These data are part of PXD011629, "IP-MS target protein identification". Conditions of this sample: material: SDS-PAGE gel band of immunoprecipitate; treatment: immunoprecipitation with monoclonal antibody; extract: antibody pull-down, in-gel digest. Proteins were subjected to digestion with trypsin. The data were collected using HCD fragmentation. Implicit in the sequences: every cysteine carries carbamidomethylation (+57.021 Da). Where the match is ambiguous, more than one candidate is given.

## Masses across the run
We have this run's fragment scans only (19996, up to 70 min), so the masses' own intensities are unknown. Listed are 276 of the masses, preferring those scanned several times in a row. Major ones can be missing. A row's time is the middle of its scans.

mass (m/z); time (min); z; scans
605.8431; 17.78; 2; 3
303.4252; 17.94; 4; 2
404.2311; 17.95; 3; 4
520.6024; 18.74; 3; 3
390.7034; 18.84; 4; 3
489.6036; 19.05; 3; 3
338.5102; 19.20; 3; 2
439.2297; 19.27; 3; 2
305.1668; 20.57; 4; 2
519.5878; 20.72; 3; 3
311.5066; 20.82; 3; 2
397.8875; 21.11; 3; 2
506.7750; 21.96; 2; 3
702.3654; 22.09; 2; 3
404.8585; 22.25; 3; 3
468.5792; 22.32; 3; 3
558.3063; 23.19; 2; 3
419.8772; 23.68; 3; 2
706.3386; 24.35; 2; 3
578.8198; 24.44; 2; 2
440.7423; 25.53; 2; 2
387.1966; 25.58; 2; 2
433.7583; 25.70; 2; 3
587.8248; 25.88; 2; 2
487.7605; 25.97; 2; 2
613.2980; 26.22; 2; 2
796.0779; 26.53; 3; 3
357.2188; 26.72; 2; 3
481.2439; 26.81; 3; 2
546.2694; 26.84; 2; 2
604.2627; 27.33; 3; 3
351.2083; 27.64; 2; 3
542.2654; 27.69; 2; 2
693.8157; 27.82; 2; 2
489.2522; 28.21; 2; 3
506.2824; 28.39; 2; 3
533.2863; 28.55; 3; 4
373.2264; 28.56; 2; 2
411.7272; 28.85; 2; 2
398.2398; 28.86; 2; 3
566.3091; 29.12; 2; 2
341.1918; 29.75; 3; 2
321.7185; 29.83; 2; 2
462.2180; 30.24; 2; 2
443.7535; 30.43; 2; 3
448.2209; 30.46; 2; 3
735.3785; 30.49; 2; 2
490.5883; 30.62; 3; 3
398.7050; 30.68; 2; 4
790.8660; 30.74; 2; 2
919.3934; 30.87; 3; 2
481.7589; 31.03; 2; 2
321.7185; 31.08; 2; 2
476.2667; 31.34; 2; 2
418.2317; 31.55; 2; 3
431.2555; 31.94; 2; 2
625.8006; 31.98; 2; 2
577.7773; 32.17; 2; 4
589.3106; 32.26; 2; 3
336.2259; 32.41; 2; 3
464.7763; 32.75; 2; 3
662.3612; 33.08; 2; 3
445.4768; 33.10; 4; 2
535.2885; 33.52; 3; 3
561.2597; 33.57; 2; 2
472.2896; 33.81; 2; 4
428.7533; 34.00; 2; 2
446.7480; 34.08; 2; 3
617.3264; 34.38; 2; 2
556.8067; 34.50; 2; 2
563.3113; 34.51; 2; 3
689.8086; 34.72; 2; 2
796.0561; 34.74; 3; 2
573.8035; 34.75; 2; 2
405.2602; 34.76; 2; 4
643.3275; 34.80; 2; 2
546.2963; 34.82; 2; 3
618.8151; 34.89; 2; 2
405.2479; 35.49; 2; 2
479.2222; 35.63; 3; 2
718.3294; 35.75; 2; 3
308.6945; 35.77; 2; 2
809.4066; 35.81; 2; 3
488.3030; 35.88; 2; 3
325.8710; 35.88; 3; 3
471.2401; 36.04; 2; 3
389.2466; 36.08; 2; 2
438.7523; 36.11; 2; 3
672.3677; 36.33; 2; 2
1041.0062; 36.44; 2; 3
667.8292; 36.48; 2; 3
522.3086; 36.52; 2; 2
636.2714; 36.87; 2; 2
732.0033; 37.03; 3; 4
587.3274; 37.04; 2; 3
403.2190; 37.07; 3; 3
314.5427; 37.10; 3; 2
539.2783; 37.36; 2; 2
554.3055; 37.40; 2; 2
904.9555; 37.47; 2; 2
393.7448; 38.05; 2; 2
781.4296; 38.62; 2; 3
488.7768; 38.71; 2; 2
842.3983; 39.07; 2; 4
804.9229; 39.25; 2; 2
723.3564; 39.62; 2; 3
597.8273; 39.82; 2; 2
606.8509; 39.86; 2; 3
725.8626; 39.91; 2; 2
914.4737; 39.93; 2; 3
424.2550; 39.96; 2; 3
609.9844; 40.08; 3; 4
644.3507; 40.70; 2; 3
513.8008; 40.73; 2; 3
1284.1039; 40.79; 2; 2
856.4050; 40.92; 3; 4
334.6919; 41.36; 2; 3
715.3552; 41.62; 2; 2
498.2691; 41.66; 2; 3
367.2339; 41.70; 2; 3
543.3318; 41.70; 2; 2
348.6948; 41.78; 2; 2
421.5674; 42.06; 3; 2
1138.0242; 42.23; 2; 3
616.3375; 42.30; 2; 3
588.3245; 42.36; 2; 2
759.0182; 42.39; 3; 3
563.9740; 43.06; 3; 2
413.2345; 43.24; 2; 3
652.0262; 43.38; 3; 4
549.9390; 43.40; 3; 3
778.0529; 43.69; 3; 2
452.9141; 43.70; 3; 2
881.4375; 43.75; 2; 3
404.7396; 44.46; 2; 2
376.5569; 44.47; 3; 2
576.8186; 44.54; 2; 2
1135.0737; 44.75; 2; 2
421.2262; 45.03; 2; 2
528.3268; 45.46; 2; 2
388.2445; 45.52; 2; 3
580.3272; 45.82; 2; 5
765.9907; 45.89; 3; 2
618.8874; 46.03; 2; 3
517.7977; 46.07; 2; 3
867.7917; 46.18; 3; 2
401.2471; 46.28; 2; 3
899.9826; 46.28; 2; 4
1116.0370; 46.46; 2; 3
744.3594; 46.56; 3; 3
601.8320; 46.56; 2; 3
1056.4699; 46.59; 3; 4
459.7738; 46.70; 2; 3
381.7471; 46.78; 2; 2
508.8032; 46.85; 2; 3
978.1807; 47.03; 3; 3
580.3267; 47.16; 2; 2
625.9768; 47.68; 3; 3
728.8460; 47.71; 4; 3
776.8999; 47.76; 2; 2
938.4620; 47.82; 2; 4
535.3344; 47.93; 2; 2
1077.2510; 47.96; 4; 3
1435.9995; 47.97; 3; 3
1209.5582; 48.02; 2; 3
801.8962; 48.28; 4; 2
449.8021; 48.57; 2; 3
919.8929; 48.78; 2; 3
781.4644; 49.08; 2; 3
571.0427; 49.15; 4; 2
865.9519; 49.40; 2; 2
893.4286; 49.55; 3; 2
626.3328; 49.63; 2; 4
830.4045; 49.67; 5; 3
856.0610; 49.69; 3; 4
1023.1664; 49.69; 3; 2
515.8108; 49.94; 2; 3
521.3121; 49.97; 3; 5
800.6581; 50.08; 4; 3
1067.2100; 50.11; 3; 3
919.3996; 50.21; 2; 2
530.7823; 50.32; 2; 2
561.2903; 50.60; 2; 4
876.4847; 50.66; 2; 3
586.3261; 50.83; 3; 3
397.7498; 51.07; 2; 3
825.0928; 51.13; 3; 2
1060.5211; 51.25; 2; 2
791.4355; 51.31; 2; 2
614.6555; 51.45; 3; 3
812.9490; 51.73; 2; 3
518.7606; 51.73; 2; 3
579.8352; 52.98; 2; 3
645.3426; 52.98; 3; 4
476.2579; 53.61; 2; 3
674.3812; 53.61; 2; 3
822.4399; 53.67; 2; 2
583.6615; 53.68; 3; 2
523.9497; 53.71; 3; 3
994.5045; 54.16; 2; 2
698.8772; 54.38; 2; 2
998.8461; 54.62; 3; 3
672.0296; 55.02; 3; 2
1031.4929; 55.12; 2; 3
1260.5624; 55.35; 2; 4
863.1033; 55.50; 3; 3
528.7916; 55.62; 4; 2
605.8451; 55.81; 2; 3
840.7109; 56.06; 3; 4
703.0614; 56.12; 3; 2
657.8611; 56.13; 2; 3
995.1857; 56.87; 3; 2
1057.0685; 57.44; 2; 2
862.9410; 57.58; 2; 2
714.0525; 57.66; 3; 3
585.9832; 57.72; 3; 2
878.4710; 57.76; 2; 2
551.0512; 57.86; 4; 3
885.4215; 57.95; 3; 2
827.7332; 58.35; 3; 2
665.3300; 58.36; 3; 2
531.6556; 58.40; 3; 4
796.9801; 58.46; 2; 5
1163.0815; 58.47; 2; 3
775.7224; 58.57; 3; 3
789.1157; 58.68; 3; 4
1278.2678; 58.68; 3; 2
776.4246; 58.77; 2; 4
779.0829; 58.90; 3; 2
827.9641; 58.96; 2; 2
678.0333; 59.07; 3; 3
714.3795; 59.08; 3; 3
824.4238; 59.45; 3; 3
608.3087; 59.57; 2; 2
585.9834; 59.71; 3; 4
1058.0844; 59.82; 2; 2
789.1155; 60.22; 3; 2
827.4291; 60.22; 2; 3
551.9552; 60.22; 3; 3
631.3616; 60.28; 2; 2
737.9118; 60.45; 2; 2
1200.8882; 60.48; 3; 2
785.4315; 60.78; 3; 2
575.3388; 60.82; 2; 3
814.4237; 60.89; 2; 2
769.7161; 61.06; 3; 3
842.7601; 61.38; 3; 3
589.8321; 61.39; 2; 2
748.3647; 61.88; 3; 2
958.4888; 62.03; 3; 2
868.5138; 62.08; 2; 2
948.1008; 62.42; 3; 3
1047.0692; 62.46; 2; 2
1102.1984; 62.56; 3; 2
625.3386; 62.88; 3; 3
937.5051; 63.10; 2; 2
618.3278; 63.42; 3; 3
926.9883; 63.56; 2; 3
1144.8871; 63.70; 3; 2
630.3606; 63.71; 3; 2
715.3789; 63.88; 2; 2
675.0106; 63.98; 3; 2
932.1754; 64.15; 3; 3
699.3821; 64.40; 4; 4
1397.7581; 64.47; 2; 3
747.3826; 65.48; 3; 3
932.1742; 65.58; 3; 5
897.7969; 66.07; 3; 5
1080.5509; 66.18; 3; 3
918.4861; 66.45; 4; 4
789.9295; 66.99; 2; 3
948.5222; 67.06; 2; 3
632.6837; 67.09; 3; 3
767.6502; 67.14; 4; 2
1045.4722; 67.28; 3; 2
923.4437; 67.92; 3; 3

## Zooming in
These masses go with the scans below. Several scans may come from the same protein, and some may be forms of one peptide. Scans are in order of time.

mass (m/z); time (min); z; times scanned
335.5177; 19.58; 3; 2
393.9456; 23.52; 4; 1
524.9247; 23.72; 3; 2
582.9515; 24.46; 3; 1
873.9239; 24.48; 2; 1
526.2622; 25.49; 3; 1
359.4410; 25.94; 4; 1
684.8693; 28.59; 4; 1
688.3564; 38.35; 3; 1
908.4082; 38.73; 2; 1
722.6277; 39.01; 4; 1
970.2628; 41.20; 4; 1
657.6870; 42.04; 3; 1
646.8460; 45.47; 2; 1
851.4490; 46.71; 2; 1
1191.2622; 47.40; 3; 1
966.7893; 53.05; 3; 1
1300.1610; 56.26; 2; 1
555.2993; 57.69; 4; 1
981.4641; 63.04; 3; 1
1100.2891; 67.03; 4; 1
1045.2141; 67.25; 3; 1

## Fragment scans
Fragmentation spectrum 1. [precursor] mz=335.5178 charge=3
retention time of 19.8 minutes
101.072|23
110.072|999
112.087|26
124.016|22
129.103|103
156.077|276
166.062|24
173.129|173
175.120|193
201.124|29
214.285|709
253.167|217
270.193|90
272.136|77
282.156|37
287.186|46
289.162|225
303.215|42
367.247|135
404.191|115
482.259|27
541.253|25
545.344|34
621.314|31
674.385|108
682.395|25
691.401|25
What each peak is:
110.072  immonium H
112.087  immonium R-NH3
175.120  y1
253.167  b2-NH3
270.193  b2
272.136  y2-NH3
289.162  y2
367.247  b3
404.191  y3
541.253  y4
Potential peptides:
- LRPPHDNR, probability 99%
Protein: Runt-related transcription factor 2 (RUNX2, Q13950, Homo sapiens)

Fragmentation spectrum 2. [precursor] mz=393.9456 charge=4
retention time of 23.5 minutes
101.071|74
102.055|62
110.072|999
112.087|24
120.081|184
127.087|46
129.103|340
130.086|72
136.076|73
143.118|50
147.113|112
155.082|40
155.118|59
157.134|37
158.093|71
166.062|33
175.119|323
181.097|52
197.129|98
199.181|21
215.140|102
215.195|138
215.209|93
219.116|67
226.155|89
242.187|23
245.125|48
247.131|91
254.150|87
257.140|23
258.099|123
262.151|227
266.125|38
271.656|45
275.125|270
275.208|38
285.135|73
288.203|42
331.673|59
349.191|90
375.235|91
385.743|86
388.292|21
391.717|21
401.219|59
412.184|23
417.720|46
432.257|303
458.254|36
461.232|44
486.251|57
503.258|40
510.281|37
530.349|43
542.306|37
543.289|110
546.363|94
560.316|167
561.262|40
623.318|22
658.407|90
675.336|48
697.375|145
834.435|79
What each peak is:
101.071  immonium Q
110.072  immonium H
112.087  immonium R-NH3
120.081  immonium F
158.093  y1-NH3
175.119  y1
245.125  y2-NH3
247.131  int(HH-CO)
254.150  b3-CH4SO
257.140  int(FH-CO)
262.151  y2
266.125  int(HQ)
271.656  y5-H2O++
275.125  int(HH)
285.135  int(FH)
349.191  y6++
375.235  y3
401.219  b4-CH4SO
412.184  int(HHH)
417.720  y7++
432.257  y4
486.251  y8++
542.306  y5-H2O
543.289  y5-NH3
560.316  y5
675.336  b6-CH4SO
697.375  y6
834.435  y7
Potential peptides:
- M(+15.99)GLFHHHHQGLSR, probability 99%
Protein: Rab11 family-interacting protein 5 (RAB11FIP5, Q9BXF6, Homo sapiens)

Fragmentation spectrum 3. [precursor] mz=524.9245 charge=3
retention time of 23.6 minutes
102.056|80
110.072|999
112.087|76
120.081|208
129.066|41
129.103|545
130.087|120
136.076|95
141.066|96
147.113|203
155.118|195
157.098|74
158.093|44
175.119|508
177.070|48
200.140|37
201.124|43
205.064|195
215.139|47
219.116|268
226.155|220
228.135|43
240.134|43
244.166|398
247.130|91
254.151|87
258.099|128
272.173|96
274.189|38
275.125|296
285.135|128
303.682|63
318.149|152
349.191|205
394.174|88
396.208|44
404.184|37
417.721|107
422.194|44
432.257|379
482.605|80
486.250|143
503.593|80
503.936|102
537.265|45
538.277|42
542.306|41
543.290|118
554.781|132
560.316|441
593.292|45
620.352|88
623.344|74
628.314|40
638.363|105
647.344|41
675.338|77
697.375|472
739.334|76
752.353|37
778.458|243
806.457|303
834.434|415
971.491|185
Same neutral mass as scan 2, in a different charge state and at about the same time. Shared peaks include scan 2's y1, y4, y5, y6, y6++, y7, y7++ and y8++.
What each peak is:
110.072  immonium H
112.087  immonium R-NH3
120.081  immonium F
141.066  b2-CH4SO
158.093  y1-NH3
175.119  y1
177.070  a2
201.124  int(LS)
205.064  b2
247.130  int(HH-CO)
254.151  b3-CH4SO
275.125  int(HH)
285.135  int(FH)
318.149  b3
349.191  y6++
417.721  y7++
422.194  int(FHH)
432.257  y4
486.250  y8++
503.593  precursor-CH4SO+++
538.277  b5-CH4SO
542.306  y5-H2O
543.290  y5-NH3
554.781  y9++
560.316  y5
628.314  y10++
675.338  b6-CH4SO
697.375  y6
739.334  b6
834.434  y7
971.491  y8
Potential peptides:
- M(+15.99)GLFHHHHQGLSR, probability 99%
Protein: Rab11 family-interacting protein 5 (RAB11FIP5, Q9BXF6, Homo sapiens)

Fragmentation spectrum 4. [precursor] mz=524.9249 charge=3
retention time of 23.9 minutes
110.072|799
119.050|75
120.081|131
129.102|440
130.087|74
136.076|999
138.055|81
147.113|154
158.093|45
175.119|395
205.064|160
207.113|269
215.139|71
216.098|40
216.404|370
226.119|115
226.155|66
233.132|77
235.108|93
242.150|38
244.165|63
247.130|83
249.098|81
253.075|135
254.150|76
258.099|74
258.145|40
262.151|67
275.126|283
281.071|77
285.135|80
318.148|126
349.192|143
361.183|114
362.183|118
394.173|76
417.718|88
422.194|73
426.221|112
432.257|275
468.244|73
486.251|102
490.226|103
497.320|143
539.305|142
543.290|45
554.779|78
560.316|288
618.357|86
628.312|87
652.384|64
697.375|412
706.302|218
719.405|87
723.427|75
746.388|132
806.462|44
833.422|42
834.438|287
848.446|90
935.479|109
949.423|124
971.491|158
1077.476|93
The same neutral mass as scan 2, in a different charge state and at about the same time. Recurring here: that scan's y2, y4, y5, y6, y6++, y7, y7++ and y8++.
What each peak is:
110.072  immonium H
120.081  immonium F
158.093  y1-NH3
175.119  y1
205.064  b2
254.150  b3-CH4SO
258.145  int(GLS)
262.151  y2
318.148  b3
349.192  y6++
417.718  y7++
422.194  int(FHH)
432.257  y4
486.251  y8++
543.290  y5-NH3
554.779  y9++
560.316  y5
628.312  y10++
697.375  y6
834.438  y7
971.491  y8
Potential peptides:
- M(+15.99)GLFHHHHQGLSR, probability 99%
Protein: Rab11 family-interacting protein 5 (RAB11FIP5, Q9BXF6, Homo sapiens)
Probable second peptide in the scan: YAM(+15.99)LQDKSEEGER (3+, m/z 524.57): b2 235.108, y3 361.183, y4 490.226, y6 706.302, y8 949.423, y9 1077.476

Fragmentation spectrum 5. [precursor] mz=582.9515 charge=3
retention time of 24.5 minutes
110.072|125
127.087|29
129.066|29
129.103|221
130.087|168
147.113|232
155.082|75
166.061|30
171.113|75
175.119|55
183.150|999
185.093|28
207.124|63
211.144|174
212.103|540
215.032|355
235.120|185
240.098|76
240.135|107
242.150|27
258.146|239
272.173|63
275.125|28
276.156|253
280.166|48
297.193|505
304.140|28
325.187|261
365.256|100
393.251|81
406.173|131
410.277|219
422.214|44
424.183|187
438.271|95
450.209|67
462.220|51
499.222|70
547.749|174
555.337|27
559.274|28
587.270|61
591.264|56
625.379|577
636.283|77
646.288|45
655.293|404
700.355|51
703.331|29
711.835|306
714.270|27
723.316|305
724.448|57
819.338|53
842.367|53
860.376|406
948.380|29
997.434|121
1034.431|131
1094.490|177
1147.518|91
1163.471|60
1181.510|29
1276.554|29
What each peak is:
110.072  immonium H
127.087  int(GP-CO)
129.066  int(GA)
129.103  y1-H2O
130.087  y1-NH3
147.113  y1
155.082  int(GP)
171.113  int(LG)
183.150  int(PI-CO)
185.093  int(SP)
207.124  int(PH-CO)
211.144  int(PI)
212.103  b3
235.120  int(PH)
242.150  int(LGA)
258.146  y2-H2O
275.125  int(HH)
276.156  y2
297.193  a4
325.187  b4
410.277  a5
438.271  b5
462.220  y4
499.222  y9++
547.749  y10++
591.264  y11++
636.283  y6
646.288  y13-H2O++
655.293  y13++
711.835  y14++
723.316  y7
842.367  y8-H2O
860.376  y8
997.434  y9
1094.490  y10
1181.510  y11
Potential peptides:
- GGPILGASPHHSSSGEEK, probability 99%
Protein: Rab11 family-interacting protein 5 (RAB11FIP5, Q9BXF6, Homo sapiens)

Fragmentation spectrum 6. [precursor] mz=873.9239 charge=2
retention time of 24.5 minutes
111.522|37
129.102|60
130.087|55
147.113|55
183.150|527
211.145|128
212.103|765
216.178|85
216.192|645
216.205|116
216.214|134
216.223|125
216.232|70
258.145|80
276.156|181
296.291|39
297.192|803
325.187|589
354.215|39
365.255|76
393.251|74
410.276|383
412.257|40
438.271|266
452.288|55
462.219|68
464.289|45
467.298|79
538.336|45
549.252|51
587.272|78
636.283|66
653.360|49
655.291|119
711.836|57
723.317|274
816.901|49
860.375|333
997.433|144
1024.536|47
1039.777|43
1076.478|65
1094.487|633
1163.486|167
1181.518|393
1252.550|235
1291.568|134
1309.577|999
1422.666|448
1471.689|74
Same neutral mass as scan 5, in a different charge state and at about the same time. The peaks in common include that scan's y6, y7, y8, y9, y10, y11, y13++ and y14++.
What each peak is:
129.102  y1-H2O
130.087  y1-NH3
147.113  y1
183.150  int(PI-CO)
211.145  int(PI)
212.103  b3
258.145  y2-H2O
276.156  y2
297.192  a4
325.187  b4
410.276  a5
438.271  b5
452.288  int(PILGA)
462.219  y4
549.252  y5
636.283  y6
653.360  b8
655.291  y13++
711.836  y14++
723.317  y7
816.901  y16++
860.375  y8
997.433  y9
1024.536  b11
1076.478  y10-H2O
1094.487  y10
1181.518  y11
1252.550  y12
1291.568  y13-H2O
1309.577  y13
1422.666  y14
1471.689  b16
Potential peptides:
- GGPILGASPHHSSSGEEK, probability 99%
Protein: Rab11 family-interacting protein 5 (RAB11FIP5, Q9BXF6, Homo sapiens)

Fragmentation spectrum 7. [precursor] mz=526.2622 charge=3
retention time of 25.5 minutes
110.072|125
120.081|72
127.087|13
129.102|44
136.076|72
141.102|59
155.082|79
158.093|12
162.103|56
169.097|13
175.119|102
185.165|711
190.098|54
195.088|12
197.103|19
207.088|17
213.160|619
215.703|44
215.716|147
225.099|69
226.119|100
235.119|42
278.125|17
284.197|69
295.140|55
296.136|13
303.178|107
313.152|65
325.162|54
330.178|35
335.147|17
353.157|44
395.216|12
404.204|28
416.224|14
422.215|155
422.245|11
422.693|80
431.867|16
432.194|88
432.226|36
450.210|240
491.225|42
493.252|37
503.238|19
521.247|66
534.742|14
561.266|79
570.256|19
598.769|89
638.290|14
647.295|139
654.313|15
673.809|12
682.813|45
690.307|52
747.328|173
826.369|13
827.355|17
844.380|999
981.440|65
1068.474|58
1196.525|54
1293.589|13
What each peak is:
110.072  immonium H
127.087  int(PG-CO)
141.102  int(AP-CO)
155.082  int(PG)
158.093  y1-NH3
169.097  int(AP)
175.119  y1
185.165  a2
197.103  int(SH-CO)
207.088  int(SH-H2O)
213.160  b2
225.099  int(SH)
226.119  int(APG)
235.119  int(HP)
278.125  int(ASH-H2O)
284.197  b3
296.136  int(ASH)
303.178  y3
313.152  int(PGAS)
353.157  int(GASH)
422.693  y8++
431.867  y13+++
432.226  y4
450.210  int(PGASH)
491.225  y9++
534.742  y10++
561.266  y5
570.256  y11++
598.769  y12++
638.290  y13-H2O++
647.295  y13++
673.809  y14-H2O++
682.813  y14++
690.307  y6
747.328  y7
826.369  y8-H2O
827.355  y8-NH3
844.380  y8
981.440  y9
1068.474  y10
1196.525  y12
1293.589  y13
Potential peptides:
- VLAPGASHPGEEEGAR, probability 99%
Protein: Rab11 family-interacting protein 5 (RAB11FIP5, Q9BXF6, Homo sapiens)

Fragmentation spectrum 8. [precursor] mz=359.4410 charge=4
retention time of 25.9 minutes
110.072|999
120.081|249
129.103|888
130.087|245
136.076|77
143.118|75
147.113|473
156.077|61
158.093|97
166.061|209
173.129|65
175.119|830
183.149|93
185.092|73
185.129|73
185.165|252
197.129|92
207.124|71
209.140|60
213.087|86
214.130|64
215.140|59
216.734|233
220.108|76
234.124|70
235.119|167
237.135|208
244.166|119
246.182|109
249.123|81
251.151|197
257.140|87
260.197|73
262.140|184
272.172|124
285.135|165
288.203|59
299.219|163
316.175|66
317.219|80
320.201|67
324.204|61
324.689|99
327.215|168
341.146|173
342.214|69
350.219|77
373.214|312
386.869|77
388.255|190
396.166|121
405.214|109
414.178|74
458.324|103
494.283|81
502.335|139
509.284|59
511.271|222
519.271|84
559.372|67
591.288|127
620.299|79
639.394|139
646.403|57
What each peak is:
110.072  immonium H
120.081  immonium F
158.093  y1-NH3
175.119  y1
185.165  a2
272.172  y2
350.219  b3
373.214  y6-CH4SO++
396.166  int(HFE-H2O)
405.214  y6++
414.178  int(HFE)
Potential peptides:
- LVHFEPHM(+15.99)RPR, probability 90%
Protein: Mitochondrial amidoxime-reducing component 1 (MTARC1, Q5VT66, Homo sapiens)

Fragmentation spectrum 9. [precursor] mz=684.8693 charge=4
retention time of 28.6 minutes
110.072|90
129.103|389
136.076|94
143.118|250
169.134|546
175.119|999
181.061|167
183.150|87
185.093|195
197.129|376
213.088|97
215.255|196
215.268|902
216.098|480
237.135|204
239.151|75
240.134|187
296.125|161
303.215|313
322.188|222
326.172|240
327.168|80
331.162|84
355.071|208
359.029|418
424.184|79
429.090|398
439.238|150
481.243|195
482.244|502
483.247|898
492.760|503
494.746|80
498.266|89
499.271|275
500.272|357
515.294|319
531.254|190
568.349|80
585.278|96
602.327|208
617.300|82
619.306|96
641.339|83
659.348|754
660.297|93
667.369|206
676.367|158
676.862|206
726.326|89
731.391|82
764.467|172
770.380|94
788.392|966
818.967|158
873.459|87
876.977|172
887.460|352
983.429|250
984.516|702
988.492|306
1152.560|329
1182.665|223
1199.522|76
What each peak is:
110.072  immonium H
129.103  y1-H2O
185.093  a2
213.088  b2
240.134  int(AAP)
296.125  b3-H2O
303.215  y2
326.172  int(PVE)
327.168  int(PTQ)
424.184  b4-H2O
492.760  y9++
494.746  b9++
498.266  y4-NH3
515.294  y4
602.327  y5
641.339  y6-H2O
659.348  y6
770.380  y7-H2O
788.392  y7
887.460  y8
984.516  y9
988.492  b9
Potential peptides:
- DPTQKPSPHPVKPLSAAPVEGSPDRK isolated at M+1, probability 90%
Protein: Rab11 family-interacting protein 5 (RAB11FIP5, Q9BXF6, Homo sapiens)

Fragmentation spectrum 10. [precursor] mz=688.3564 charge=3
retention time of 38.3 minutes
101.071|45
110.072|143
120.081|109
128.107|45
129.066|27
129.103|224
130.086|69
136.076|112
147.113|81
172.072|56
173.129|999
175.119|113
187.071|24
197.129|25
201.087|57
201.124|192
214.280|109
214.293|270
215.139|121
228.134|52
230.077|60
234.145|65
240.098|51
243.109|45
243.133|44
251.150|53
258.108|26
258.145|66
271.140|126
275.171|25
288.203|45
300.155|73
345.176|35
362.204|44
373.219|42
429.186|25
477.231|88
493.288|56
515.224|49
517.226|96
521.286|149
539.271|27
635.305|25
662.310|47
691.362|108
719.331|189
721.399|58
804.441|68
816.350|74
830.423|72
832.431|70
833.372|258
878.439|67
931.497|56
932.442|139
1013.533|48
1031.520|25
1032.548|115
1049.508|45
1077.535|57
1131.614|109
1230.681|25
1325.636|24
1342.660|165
What each peak is:
101.071  immonium Q
110.072  immonium H
129.103  y1-H2O
130.086  y1-NH3
147.113  y1
172.072  int(GN)
173.129  a2
201.124  b2
234.145  y2
243.109  int(GGQ)
251.150  int(IH)
258.145  b3
271.140  int(GNV)
345.176  y3-NH3
362.204  y3
477.231  y4
662.310  y6
719.331  y7
721.399  b7
816.350  y8-NH3
833.372  y8
932.442  y9
1031.520  y10
1032.548  b10
1131.614  b11
1230.681  b12
1325.636  y13-NH3
1342.660  y13
Potential peptides:
- SLGNVIHPDVVVNGGQDQSK, probability 99%
Protein: Isoleucine--tRNA ligase, mitochondrial (IARS2, Q9NSE4, Homo sapiens)

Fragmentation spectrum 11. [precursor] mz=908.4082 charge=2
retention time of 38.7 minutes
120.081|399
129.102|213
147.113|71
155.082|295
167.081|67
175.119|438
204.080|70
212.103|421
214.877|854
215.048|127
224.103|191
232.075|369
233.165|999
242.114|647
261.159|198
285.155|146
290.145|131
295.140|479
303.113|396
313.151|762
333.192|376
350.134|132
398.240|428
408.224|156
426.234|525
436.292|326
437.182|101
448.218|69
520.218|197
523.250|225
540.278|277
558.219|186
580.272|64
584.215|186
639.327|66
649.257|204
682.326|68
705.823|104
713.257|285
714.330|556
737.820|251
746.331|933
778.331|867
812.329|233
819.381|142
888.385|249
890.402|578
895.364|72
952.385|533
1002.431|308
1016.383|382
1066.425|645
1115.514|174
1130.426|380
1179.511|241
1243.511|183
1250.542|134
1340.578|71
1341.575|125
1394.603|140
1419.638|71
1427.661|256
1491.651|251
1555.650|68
What each peak is:
120.081  immonium F
175.119  y1
224.103  int(PGS-H2O)
233.165  a2
242.114  int(PGS)
261.159  b2
285.155  int(LNG)
290.145  y2
313.151  int(PGSA)
426.234  int(PGSAL)
540.278  int(PGSALN)
584.215  y4
713.257  y5
746.331  y14-CH4SO++
778.331  y14++
812.329  y6
895.364  y7-CH4SO
952.385  y8-CH4SO
1016.383  y8
1066.425  y9-CH4SO
1130.426  y9
1179.511  y10-CH4SO
1243.511  y10
1250.542  y11-CH4SO
1394.603  y13-CH4SO
1491.651  y14-CH4SO
1555.650  y14
Potential peptides:
- FIPGSALNGM(+15.99)VEM(+31.99)MDR, probability 45%
- FIPGSALNGM(+15.99)VEMM(+31.99)DR, probability 45%
Localization is not certain.
Protein: Isoleucine--tRNA ligase, mitochondrial (IARS2, Q9NSE4, Homo sapiens)

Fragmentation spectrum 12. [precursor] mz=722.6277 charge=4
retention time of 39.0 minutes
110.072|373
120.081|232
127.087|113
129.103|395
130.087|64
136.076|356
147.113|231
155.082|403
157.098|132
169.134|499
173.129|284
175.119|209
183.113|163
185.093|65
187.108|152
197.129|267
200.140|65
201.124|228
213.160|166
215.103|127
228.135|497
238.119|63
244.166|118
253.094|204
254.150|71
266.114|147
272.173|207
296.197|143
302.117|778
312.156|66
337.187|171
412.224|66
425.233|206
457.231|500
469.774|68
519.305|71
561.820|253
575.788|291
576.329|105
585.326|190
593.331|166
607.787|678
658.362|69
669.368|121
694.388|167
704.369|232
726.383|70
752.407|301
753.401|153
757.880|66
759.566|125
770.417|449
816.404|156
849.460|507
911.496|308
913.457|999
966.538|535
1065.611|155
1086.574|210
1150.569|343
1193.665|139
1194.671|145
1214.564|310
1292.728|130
What each peak is:
127.087  int(GP-CO)
129.103  int(VG-CO)
155.082  int(GP)
157.098  int(VG)
169.134  int(PV-CO)
175.119  y1
183.113  b2-NH3
197.129  int(PV)
200.140  b2
228.135  int(VQ)
254.150  int(GPV)
272.173  y2
296.197  int(PVV)
302.117  int(PGM(+15.99))
425.233  b10-H2O++
457.231  y8++
561.820  b13++
575.788  y11-CH4SO++
607.787  y11++
669.368  b8
752.407  b9-H2O
770.417  b9
816.404  y7
849.460  b10-H2O
913.457  y8
966.538  b11
1065.611  b12
1150.569  y11-CH4SO
1193.665  b14
1194.671  b14 iso1
1214.564  y11
1292.728  b15
Potential peptides:
- KAVQGGGATPVVGAVQGPVPGM(+15.99)PPM(+15.99)TQAPR, probability 90%
Protein: U1 small nuclear ribonucleoprotein A (SNRPA, P09012, Homo sapiens)

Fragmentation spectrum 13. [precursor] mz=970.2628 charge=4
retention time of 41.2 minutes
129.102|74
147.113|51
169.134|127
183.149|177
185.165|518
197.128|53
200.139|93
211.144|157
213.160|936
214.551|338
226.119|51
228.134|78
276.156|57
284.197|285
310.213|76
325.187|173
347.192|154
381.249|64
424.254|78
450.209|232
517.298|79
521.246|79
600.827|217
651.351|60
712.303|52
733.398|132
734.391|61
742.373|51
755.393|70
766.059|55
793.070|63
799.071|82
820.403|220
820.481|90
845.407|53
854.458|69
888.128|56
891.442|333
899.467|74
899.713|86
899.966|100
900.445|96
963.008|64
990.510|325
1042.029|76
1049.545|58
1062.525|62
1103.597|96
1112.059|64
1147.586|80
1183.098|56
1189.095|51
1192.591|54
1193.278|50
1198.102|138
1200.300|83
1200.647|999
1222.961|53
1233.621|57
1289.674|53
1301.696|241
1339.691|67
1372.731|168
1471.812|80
What each peak is:
129.102  y1-H2O
147.113  y1
169.134  int(PV-CO)
183.149  int(LP-CO)
185.165  a2
197.128  int(PV)
200.139  int(VQ-CO)
211.144  int(LP)
213.160  b2
226.119  int(APG)
228.134  int(VQ)
276.156  y2
284.197  b3
310.213  int(PIV)
325.187  int(PVQ)
347.192  y3
381.249  b4
424.254  int(PVQV)
450.209  int(PGASH)
517.298  y5
600.827  y12++
651.351  y13++
733.398  b8
820.403  y8
891.442  y9
899.467  y36++++
899.713  y36++++ iso1
899.966  y36++++ iso2
990.510  y10
1042.029  b21++
1103.597  y11
1147.586  y34+++
1200.647  y12
1301.696  y13
1339.691  b27++
1372.731  y14
1471.812  y15
Potential peptides:
- VLAPGASHPGEEEGARLPEGKPVQVATPIVASSEAVAEK, probability 90%
Protein: Rab11 family-interacting protein 5 (RAB11FIP5, Q9BXF6, Homo sapiens)

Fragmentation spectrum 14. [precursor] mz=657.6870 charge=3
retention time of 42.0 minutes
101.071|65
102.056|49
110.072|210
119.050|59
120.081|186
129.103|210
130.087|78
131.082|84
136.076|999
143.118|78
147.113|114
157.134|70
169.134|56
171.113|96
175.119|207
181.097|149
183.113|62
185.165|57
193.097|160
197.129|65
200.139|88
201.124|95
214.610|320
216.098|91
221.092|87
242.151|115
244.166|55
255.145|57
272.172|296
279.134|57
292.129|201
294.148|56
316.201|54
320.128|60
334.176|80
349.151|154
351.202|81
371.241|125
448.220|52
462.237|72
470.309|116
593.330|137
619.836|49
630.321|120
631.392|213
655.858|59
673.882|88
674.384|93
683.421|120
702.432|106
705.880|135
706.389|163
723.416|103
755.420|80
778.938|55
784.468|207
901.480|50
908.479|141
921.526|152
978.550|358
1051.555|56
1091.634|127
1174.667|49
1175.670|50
What each peak is:
101.071  immonium Q
110.072  immonium H
136.076  immonium Y
143.118  a2
169.134  int(VP-CO)
171.113  b2
175.119  y1
183.113  int(VT-H2O)
193.097  int(GY-CO)
197.129  int(VP)
201.124  int(VT)
216.098  int(TN)
221.092  int(GY)
255.145  y2-NH3
272.172  y2
292.129  int(YQ)
320.128  int(TAM(+15.99))
334.176  b3
349.151  int(GYQ)
371.241  y3
448.220  int(GYQV)
462.237  b4
470.309  y4
619.836  y11++
673.882  y13-CH4SO++
674.384  y13-CH4SO++ iso1
683.421  y6
705.880  y13++
723.416  y14-CH4SO++
755.420  y14++
784.468  y7
921.526  y8
978.550  y9
1091.634  y10
1174.667  y11-CH4SO
1175.670  y11-CH4SO iso1
Potential peptides:
- IGYQVTAM(+15.99)IGHTNVVVPR, probability 99%
Protein: Activity-dependent neuroprotector homeobox protein (ADNP, Q9H2P0, Homo sapiens)

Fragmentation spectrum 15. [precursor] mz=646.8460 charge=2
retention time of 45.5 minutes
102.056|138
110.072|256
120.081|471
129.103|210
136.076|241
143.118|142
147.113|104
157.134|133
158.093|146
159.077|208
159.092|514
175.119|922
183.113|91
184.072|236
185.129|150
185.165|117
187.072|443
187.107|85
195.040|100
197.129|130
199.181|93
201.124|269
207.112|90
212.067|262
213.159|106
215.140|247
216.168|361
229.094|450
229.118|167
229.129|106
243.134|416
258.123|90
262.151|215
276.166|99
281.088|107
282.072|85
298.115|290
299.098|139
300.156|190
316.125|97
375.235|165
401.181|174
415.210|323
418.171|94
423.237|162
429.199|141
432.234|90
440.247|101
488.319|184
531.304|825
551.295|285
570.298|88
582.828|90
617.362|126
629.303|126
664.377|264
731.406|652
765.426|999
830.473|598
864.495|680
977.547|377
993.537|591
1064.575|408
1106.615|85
What each peak is:
102.056  immonium E
120.081  immonium F
158.093  y1-NH3
159.077  a2
175.119  y1
187.072  b2
276.166  y2
300.156  b3
423.237  y3
429.199  b4
551.295  y4
664.377  y5
765.426  y6
864.495  y7
993.537  y8
1106.615  y9
Potential peptides:
- GEIEVTIQFTR, probability 99%
Protein: Rab11 family-interacting protein 5 (RAB11FIP5, Q9BXF6, Homo sapiens)

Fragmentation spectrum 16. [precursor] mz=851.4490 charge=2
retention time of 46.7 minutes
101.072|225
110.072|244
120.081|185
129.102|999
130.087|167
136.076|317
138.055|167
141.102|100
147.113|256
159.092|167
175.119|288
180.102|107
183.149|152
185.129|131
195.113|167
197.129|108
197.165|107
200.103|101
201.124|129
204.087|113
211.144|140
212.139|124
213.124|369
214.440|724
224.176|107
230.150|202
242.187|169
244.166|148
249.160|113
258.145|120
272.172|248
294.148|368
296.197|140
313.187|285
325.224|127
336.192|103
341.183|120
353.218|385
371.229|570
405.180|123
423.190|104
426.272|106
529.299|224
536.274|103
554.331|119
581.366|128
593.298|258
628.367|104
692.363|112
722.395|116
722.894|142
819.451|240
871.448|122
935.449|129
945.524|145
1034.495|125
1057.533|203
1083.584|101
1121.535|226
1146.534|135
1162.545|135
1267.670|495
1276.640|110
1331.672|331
What each peak is:
129.102  y1-H2O
130.087  y1-NH3
147.113  y1
159.092  immonium W
224.176  b2-H2O
230.150  y2-CH4SO
242.187  b2
294.148  y2
353.218  b3-H2O
371.229  b3
405.180  y3-H2O
423.190  y3
529.299  y5-CH4SO
536.274  y4
581.366  b5
593.298  y5
628.367  y6-CH4SO
692.363  y6
819.451  precursor-CH4SO++
871.448  y8-CH4SO
935.449  y8
1057.533  y9-CH4SO
1121.535  y9
1267.670  y11-CH4SO
1331.672  y11
Potential peptides:
- KLEPIWNEVGLEM(+15.99)K, probability 99%
Protein: Protein disulfide-isomerase TMX3 (TMX3, Q96JJ7, Homo sapiens)

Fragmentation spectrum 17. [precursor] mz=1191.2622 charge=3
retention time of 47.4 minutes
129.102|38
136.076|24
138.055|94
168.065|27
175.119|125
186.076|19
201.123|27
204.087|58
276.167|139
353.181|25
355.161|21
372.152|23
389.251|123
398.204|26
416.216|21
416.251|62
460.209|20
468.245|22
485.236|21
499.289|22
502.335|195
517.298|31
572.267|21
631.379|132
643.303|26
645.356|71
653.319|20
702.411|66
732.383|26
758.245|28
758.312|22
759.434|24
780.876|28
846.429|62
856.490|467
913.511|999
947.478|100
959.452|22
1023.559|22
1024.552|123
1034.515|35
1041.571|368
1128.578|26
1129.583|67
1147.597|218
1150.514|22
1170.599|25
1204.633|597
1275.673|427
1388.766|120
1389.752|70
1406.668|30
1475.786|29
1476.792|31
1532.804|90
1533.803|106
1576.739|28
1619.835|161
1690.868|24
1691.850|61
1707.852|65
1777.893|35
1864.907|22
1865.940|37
What each peak is:
136.076  immonium Y
175.119  y1
201.123  int(SL)
276.167  y2
355.161  int(PGAE)
389.251  y3
416.216  int(NTSL)
416.251  b4
468.245  int(PGAEL)
499.289  b5-H2O
502.335  y4
517.298  b5
631.379  y5
645.356  b6
702.411  y6
732.383  b7
759.434  y7
846.429  b8
856.490  y8
913.511  y9
947.478  b9
1023.559  y10-H2O
1024.552  y10-NH3
1034.515  b10
1041.571  y10
1129.583  b11-H2O
1147.597  b11
1204.633  b12
1275.673  y12
1388.766  y13
1406.668  b14
1475.786  y14
1476.792  y14 iso1
1532.804  y15
1533.803  y15 iso1
1576.739  b16-H2O
1619.835  y16
1690.868  y17
1707.852  b17
1777.893  y18
Potential peptides:
- KSSLTQSNTSLGSDSTLSSASGSLAYQGPGAELLTR, probability 99%
Protein: Rab11 family-interacting protein 5 (RAB11FIP5, Q9BXF6, Homo sapiens)

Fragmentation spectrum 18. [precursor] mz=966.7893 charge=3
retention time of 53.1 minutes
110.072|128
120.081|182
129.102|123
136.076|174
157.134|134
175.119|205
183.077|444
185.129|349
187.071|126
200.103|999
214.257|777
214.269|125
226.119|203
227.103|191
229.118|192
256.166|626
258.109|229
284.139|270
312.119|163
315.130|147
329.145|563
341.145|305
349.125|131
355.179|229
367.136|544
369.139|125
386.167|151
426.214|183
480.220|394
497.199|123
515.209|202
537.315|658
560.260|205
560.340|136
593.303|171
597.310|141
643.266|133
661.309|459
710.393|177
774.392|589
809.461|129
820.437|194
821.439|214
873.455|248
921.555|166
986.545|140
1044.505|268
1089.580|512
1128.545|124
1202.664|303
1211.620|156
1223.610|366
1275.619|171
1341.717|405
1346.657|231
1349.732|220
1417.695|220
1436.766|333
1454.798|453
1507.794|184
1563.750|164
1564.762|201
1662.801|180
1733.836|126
What each peak is:
110.072  immonium H
175.119  y1
183.077  b2-NH3
200.103  b2
226.119  int(AGP)
258.109  int(ADA)
312.119  b3-NH3
315.130  int(ADAG)
329.145  b3
341.145  int(DAGP)
355.179  int(APW)
426.214  int(APWA)
497.199  b5-H2O
515.209  b5
560.260  y4
597.310  y5-CH4SO
643.266  b7
661.309  y5
710.393  y6-CH4SO
774.392  y6
809.461  y7-CH4SO
873.455  y7
986.545  y8
1044.505  y19++
1128.545  y21++
1211.620  y10-CH4SO
1275.619  y10
1346.657  y11
1417.695  y12
1662.801  y15
1733.836  y16
Potential peptides:
- AQEADAGPAPWAASSAAACELVLTTM(+15.99)HR, probability 99%
Protein: Rab11 family-interacting protein 5 (RAB11FIP5, Q9BXF6, Homo sapiens)

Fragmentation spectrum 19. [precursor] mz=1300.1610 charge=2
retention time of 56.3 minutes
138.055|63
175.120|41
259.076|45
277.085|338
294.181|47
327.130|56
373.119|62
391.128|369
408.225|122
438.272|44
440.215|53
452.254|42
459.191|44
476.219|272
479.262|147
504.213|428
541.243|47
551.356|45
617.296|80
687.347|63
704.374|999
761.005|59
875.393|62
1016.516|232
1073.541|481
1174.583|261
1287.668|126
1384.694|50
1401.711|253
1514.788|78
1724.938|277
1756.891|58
What each peak is:
259.076  b2-H2O
277.085  b2
294.181  y2
327.130  b3-CH4SO
373.119  b3-H2O
391.128  b3
408.225  y3
438.272  int(NPLL)
440.215  b4-CH4SO
476.219  a4
479.262  y4
504.213  b4
551.356  int(PLLNL)
617.296  b5
687.347  y6-NH3
704.374  y6
875.393  b8
1016.516  y9
1073.541  y10
1174.583  y11
1287.668  y12
1384.694  y13-NH3
1401.711  y13
1514.788  y14
1724.938  y16
Potential peptides:
- M(+15.99)ENILSGNPLLNLTGPSQPQANFK, probability 99%
Protein: Spliceosome-associated protein CWC15 homolog (CWC15, Q9P013, Homo sapiens)

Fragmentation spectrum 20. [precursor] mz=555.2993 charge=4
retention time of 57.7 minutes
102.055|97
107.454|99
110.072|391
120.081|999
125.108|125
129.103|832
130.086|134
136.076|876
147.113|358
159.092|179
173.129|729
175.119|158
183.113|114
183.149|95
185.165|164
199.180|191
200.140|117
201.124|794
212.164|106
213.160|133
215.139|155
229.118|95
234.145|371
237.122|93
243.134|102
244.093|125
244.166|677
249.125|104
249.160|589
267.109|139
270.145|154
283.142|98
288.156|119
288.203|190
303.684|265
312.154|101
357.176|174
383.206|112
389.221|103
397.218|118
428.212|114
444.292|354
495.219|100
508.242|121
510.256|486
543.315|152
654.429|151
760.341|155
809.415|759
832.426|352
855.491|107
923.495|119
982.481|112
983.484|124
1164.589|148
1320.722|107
What each peak is: none
Potential peptides: no confident match

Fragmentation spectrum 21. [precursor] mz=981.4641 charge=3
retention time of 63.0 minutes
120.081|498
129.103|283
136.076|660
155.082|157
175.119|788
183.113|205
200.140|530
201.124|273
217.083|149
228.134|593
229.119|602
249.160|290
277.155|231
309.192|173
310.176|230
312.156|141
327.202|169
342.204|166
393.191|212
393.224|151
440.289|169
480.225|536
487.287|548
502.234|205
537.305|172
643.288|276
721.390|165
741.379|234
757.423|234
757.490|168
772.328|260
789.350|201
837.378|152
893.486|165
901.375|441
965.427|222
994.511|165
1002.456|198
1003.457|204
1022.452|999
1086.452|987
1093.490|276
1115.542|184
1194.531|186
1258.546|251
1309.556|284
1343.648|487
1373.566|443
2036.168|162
What each peak is:
136.076  immonium Y
175.119  y1
200.140  a2
201.124  int(ID-CO)
217.083  int(DT)
228.134  b2
229.119  int(ID)
309.192  b3-H2O
310.176  b3-NH3
327.202  b3
342.204  int(LLD)
393.191  y3
440.289  b4
480.225  y4
502.234  int(CLLD)
537.305  b5-H2O
643.288  y5
741.379  b7
772.328  y6
837.378  y7-CH4SO
901.375  y7
965.427  y8-CH4SO
1002.456  b9
1003.457  b9 iso1
1022.452  y9-CH4SO
1086.452  y9
1093.490  y10-CH4SO
1115.542  b10
1194.531  y21++
1258.546  y11
1343.648  b12
1373.566  y12
Potential peptides:
- QVVIDGETCLLDILDTAGQEEYSAM(+15.99)R, probability 99%
Protein: GTPase KRas (KRAS, P01116, Homo sapiens) (or a close relative)

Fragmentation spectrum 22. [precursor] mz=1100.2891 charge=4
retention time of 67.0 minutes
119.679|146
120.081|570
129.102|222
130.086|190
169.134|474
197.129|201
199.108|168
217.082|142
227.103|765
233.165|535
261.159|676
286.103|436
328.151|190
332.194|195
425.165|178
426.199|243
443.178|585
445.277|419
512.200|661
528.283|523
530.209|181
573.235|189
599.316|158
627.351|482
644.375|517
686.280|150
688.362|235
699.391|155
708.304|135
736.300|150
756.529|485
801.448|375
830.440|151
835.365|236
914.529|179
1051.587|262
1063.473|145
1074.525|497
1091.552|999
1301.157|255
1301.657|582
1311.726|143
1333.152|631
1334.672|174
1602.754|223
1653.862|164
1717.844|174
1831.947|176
What each peak is:
120.081  immonium F
129.102  y1-H2O
130.086  y1-NH3
169.134  int(PV-CO)
197.129  int(PV)
199.108  int(PE-CO)
217.082  int(TD)
227.103  int(PE)
233.165  a2
261.159  b2
328.151  int(PET)
332.194  y3
426.199  int(PVND)
443.178  int(PETD)
445.277  y4
528.283  b5-NH3
530.209  int(PETDS)
573.235  int(PVNDM(+15.99))
627.351  b6-NH3
644.375  b6
688.362  y6
736.300  int(PVNDM(+15.99)Y)
801.448  y7
830.440  b8
914.529  y8
1051.587  y9
1074.525  b10-NH3
1091.552  b10
1301.157  y22-CH4SO++
1301.657  y22-CH4SO++ iso1
1333.152  y22++
1602.754  b15-H2O
1653.862  y14-CH4SO
1717.844  y14
Potential peptides:
- FLLGNVADFNPETDSIPVNDM(+15.99)YVIDQYM(+15.99)LHLLQDLANK, probability 90%
Protein: Isoleucine--tRNA ligase, mitochondrial (IARS2, Q9NSE4, Homo sapiens)

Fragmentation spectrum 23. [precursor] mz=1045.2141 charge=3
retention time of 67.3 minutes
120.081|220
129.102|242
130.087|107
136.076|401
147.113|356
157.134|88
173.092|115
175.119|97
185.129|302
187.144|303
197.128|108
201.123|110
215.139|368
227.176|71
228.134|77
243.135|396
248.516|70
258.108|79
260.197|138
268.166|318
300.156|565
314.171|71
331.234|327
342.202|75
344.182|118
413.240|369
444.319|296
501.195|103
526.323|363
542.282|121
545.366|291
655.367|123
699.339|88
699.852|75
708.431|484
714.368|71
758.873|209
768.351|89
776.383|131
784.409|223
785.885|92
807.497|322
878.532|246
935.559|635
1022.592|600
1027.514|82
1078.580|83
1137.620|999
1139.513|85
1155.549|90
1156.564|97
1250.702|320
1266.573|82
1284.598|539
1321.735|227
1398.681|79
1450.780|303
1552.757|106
What each peak is: none
Potential peptides: none found

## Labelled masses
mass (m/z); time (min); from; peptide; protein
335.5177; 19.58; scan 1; LRPPHDNR; RUNX2
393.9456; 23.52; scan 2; M(+15.99)GLFHHHHQGLSR; RAB11FIP5
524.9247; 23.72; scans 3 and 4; M(+15.99)GLFHHHHQGLSR; RAB11FIP5
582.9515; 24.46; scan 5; GGPILGASPHHSSSGEEK; RAB11FIP5
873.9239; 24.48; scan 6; GGPILGASPHHSSSGEEK; RAB11FIP5
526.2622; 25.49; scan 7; VLAPGASHPGEEEGAR; RAB11FIP5
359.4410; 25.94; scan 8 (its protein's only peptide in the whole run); LVHFEPHM(+15.99)RPR; MTARC1 (rests on one peptide)
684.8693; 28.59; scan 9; DPTQKPSPHPVKPLSAAPVEGSPDRK isolated at M+1; RAB11FIP5
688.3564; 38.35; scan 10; SLGNVIHPDVVVNGGQDQSK; IARS2
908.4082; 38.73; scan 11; FIPGSALNGM(+15.99)VEM(+31.99)MDR (site uncertain); IARS2
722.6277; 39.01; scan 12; KAVQGGGATPVVGAVQGPVPGM(+15.99)PPM(+15.99)TQAPR; SNRPA
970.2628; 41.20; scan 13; VLAPGASHPGEEEGARLPEGKPVQVATPIVASSEAVAEK; RAB11FIP5
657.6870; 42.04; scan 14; IGYQVTAM(+15.99)IGHTNVVVPR; ADNP
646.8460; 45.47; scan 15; GEIEVTIQFTR; RAB11FIP5
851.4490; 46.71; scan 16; KLEPIWNEVGLEM(+15.99)K; TMX3
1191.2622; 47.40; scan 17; KSSLTQSNTSLGSDSTLSSASGSLAYQGPGAELLTR; RAB11FIP5
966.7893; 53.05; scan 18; AQEADAGPAPWAASSAAACELVLTTM(+15.99)HR; RAB11FIP5
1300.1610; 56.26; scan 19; M(+15.99)ENILSGNPLLNLTGPSQPQANFK; CWC15
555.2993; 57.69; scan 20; no label; -
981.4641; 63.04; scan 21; QVVIDGETCLLDILDTAGQEEYSAM(+15.99)R; KRAS (or a close relative)
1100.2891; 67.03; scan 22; FLLGNVADFNPETDSIPVNDM(+15.99)YVIDQYM(+15.99)LHLLQDLANK; IARS2
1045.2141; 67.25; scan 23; no label; -

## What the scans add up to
- Scans 2, 3, 4, 5, 6, 7, 9, 13, 15, 17 and 18: 8 peptides of Rab11 family-interacting protein 5 (RAB11FIP5, Q9BXF6, Homo sapiens). These scans cover residues 88-115, 160-170, 242-277, 412-450, 462-474, 487-504 and 517-542 of its 653 residues.
- Scans 10, 11 and 22: 3 peptides of Isoleucine--tRNA ligase, mitochondrial (IARS2, Q9NSE4, Homo sapiens). These scans cover residues 501-516, 668-687 and 732-769 of its 1012 residues.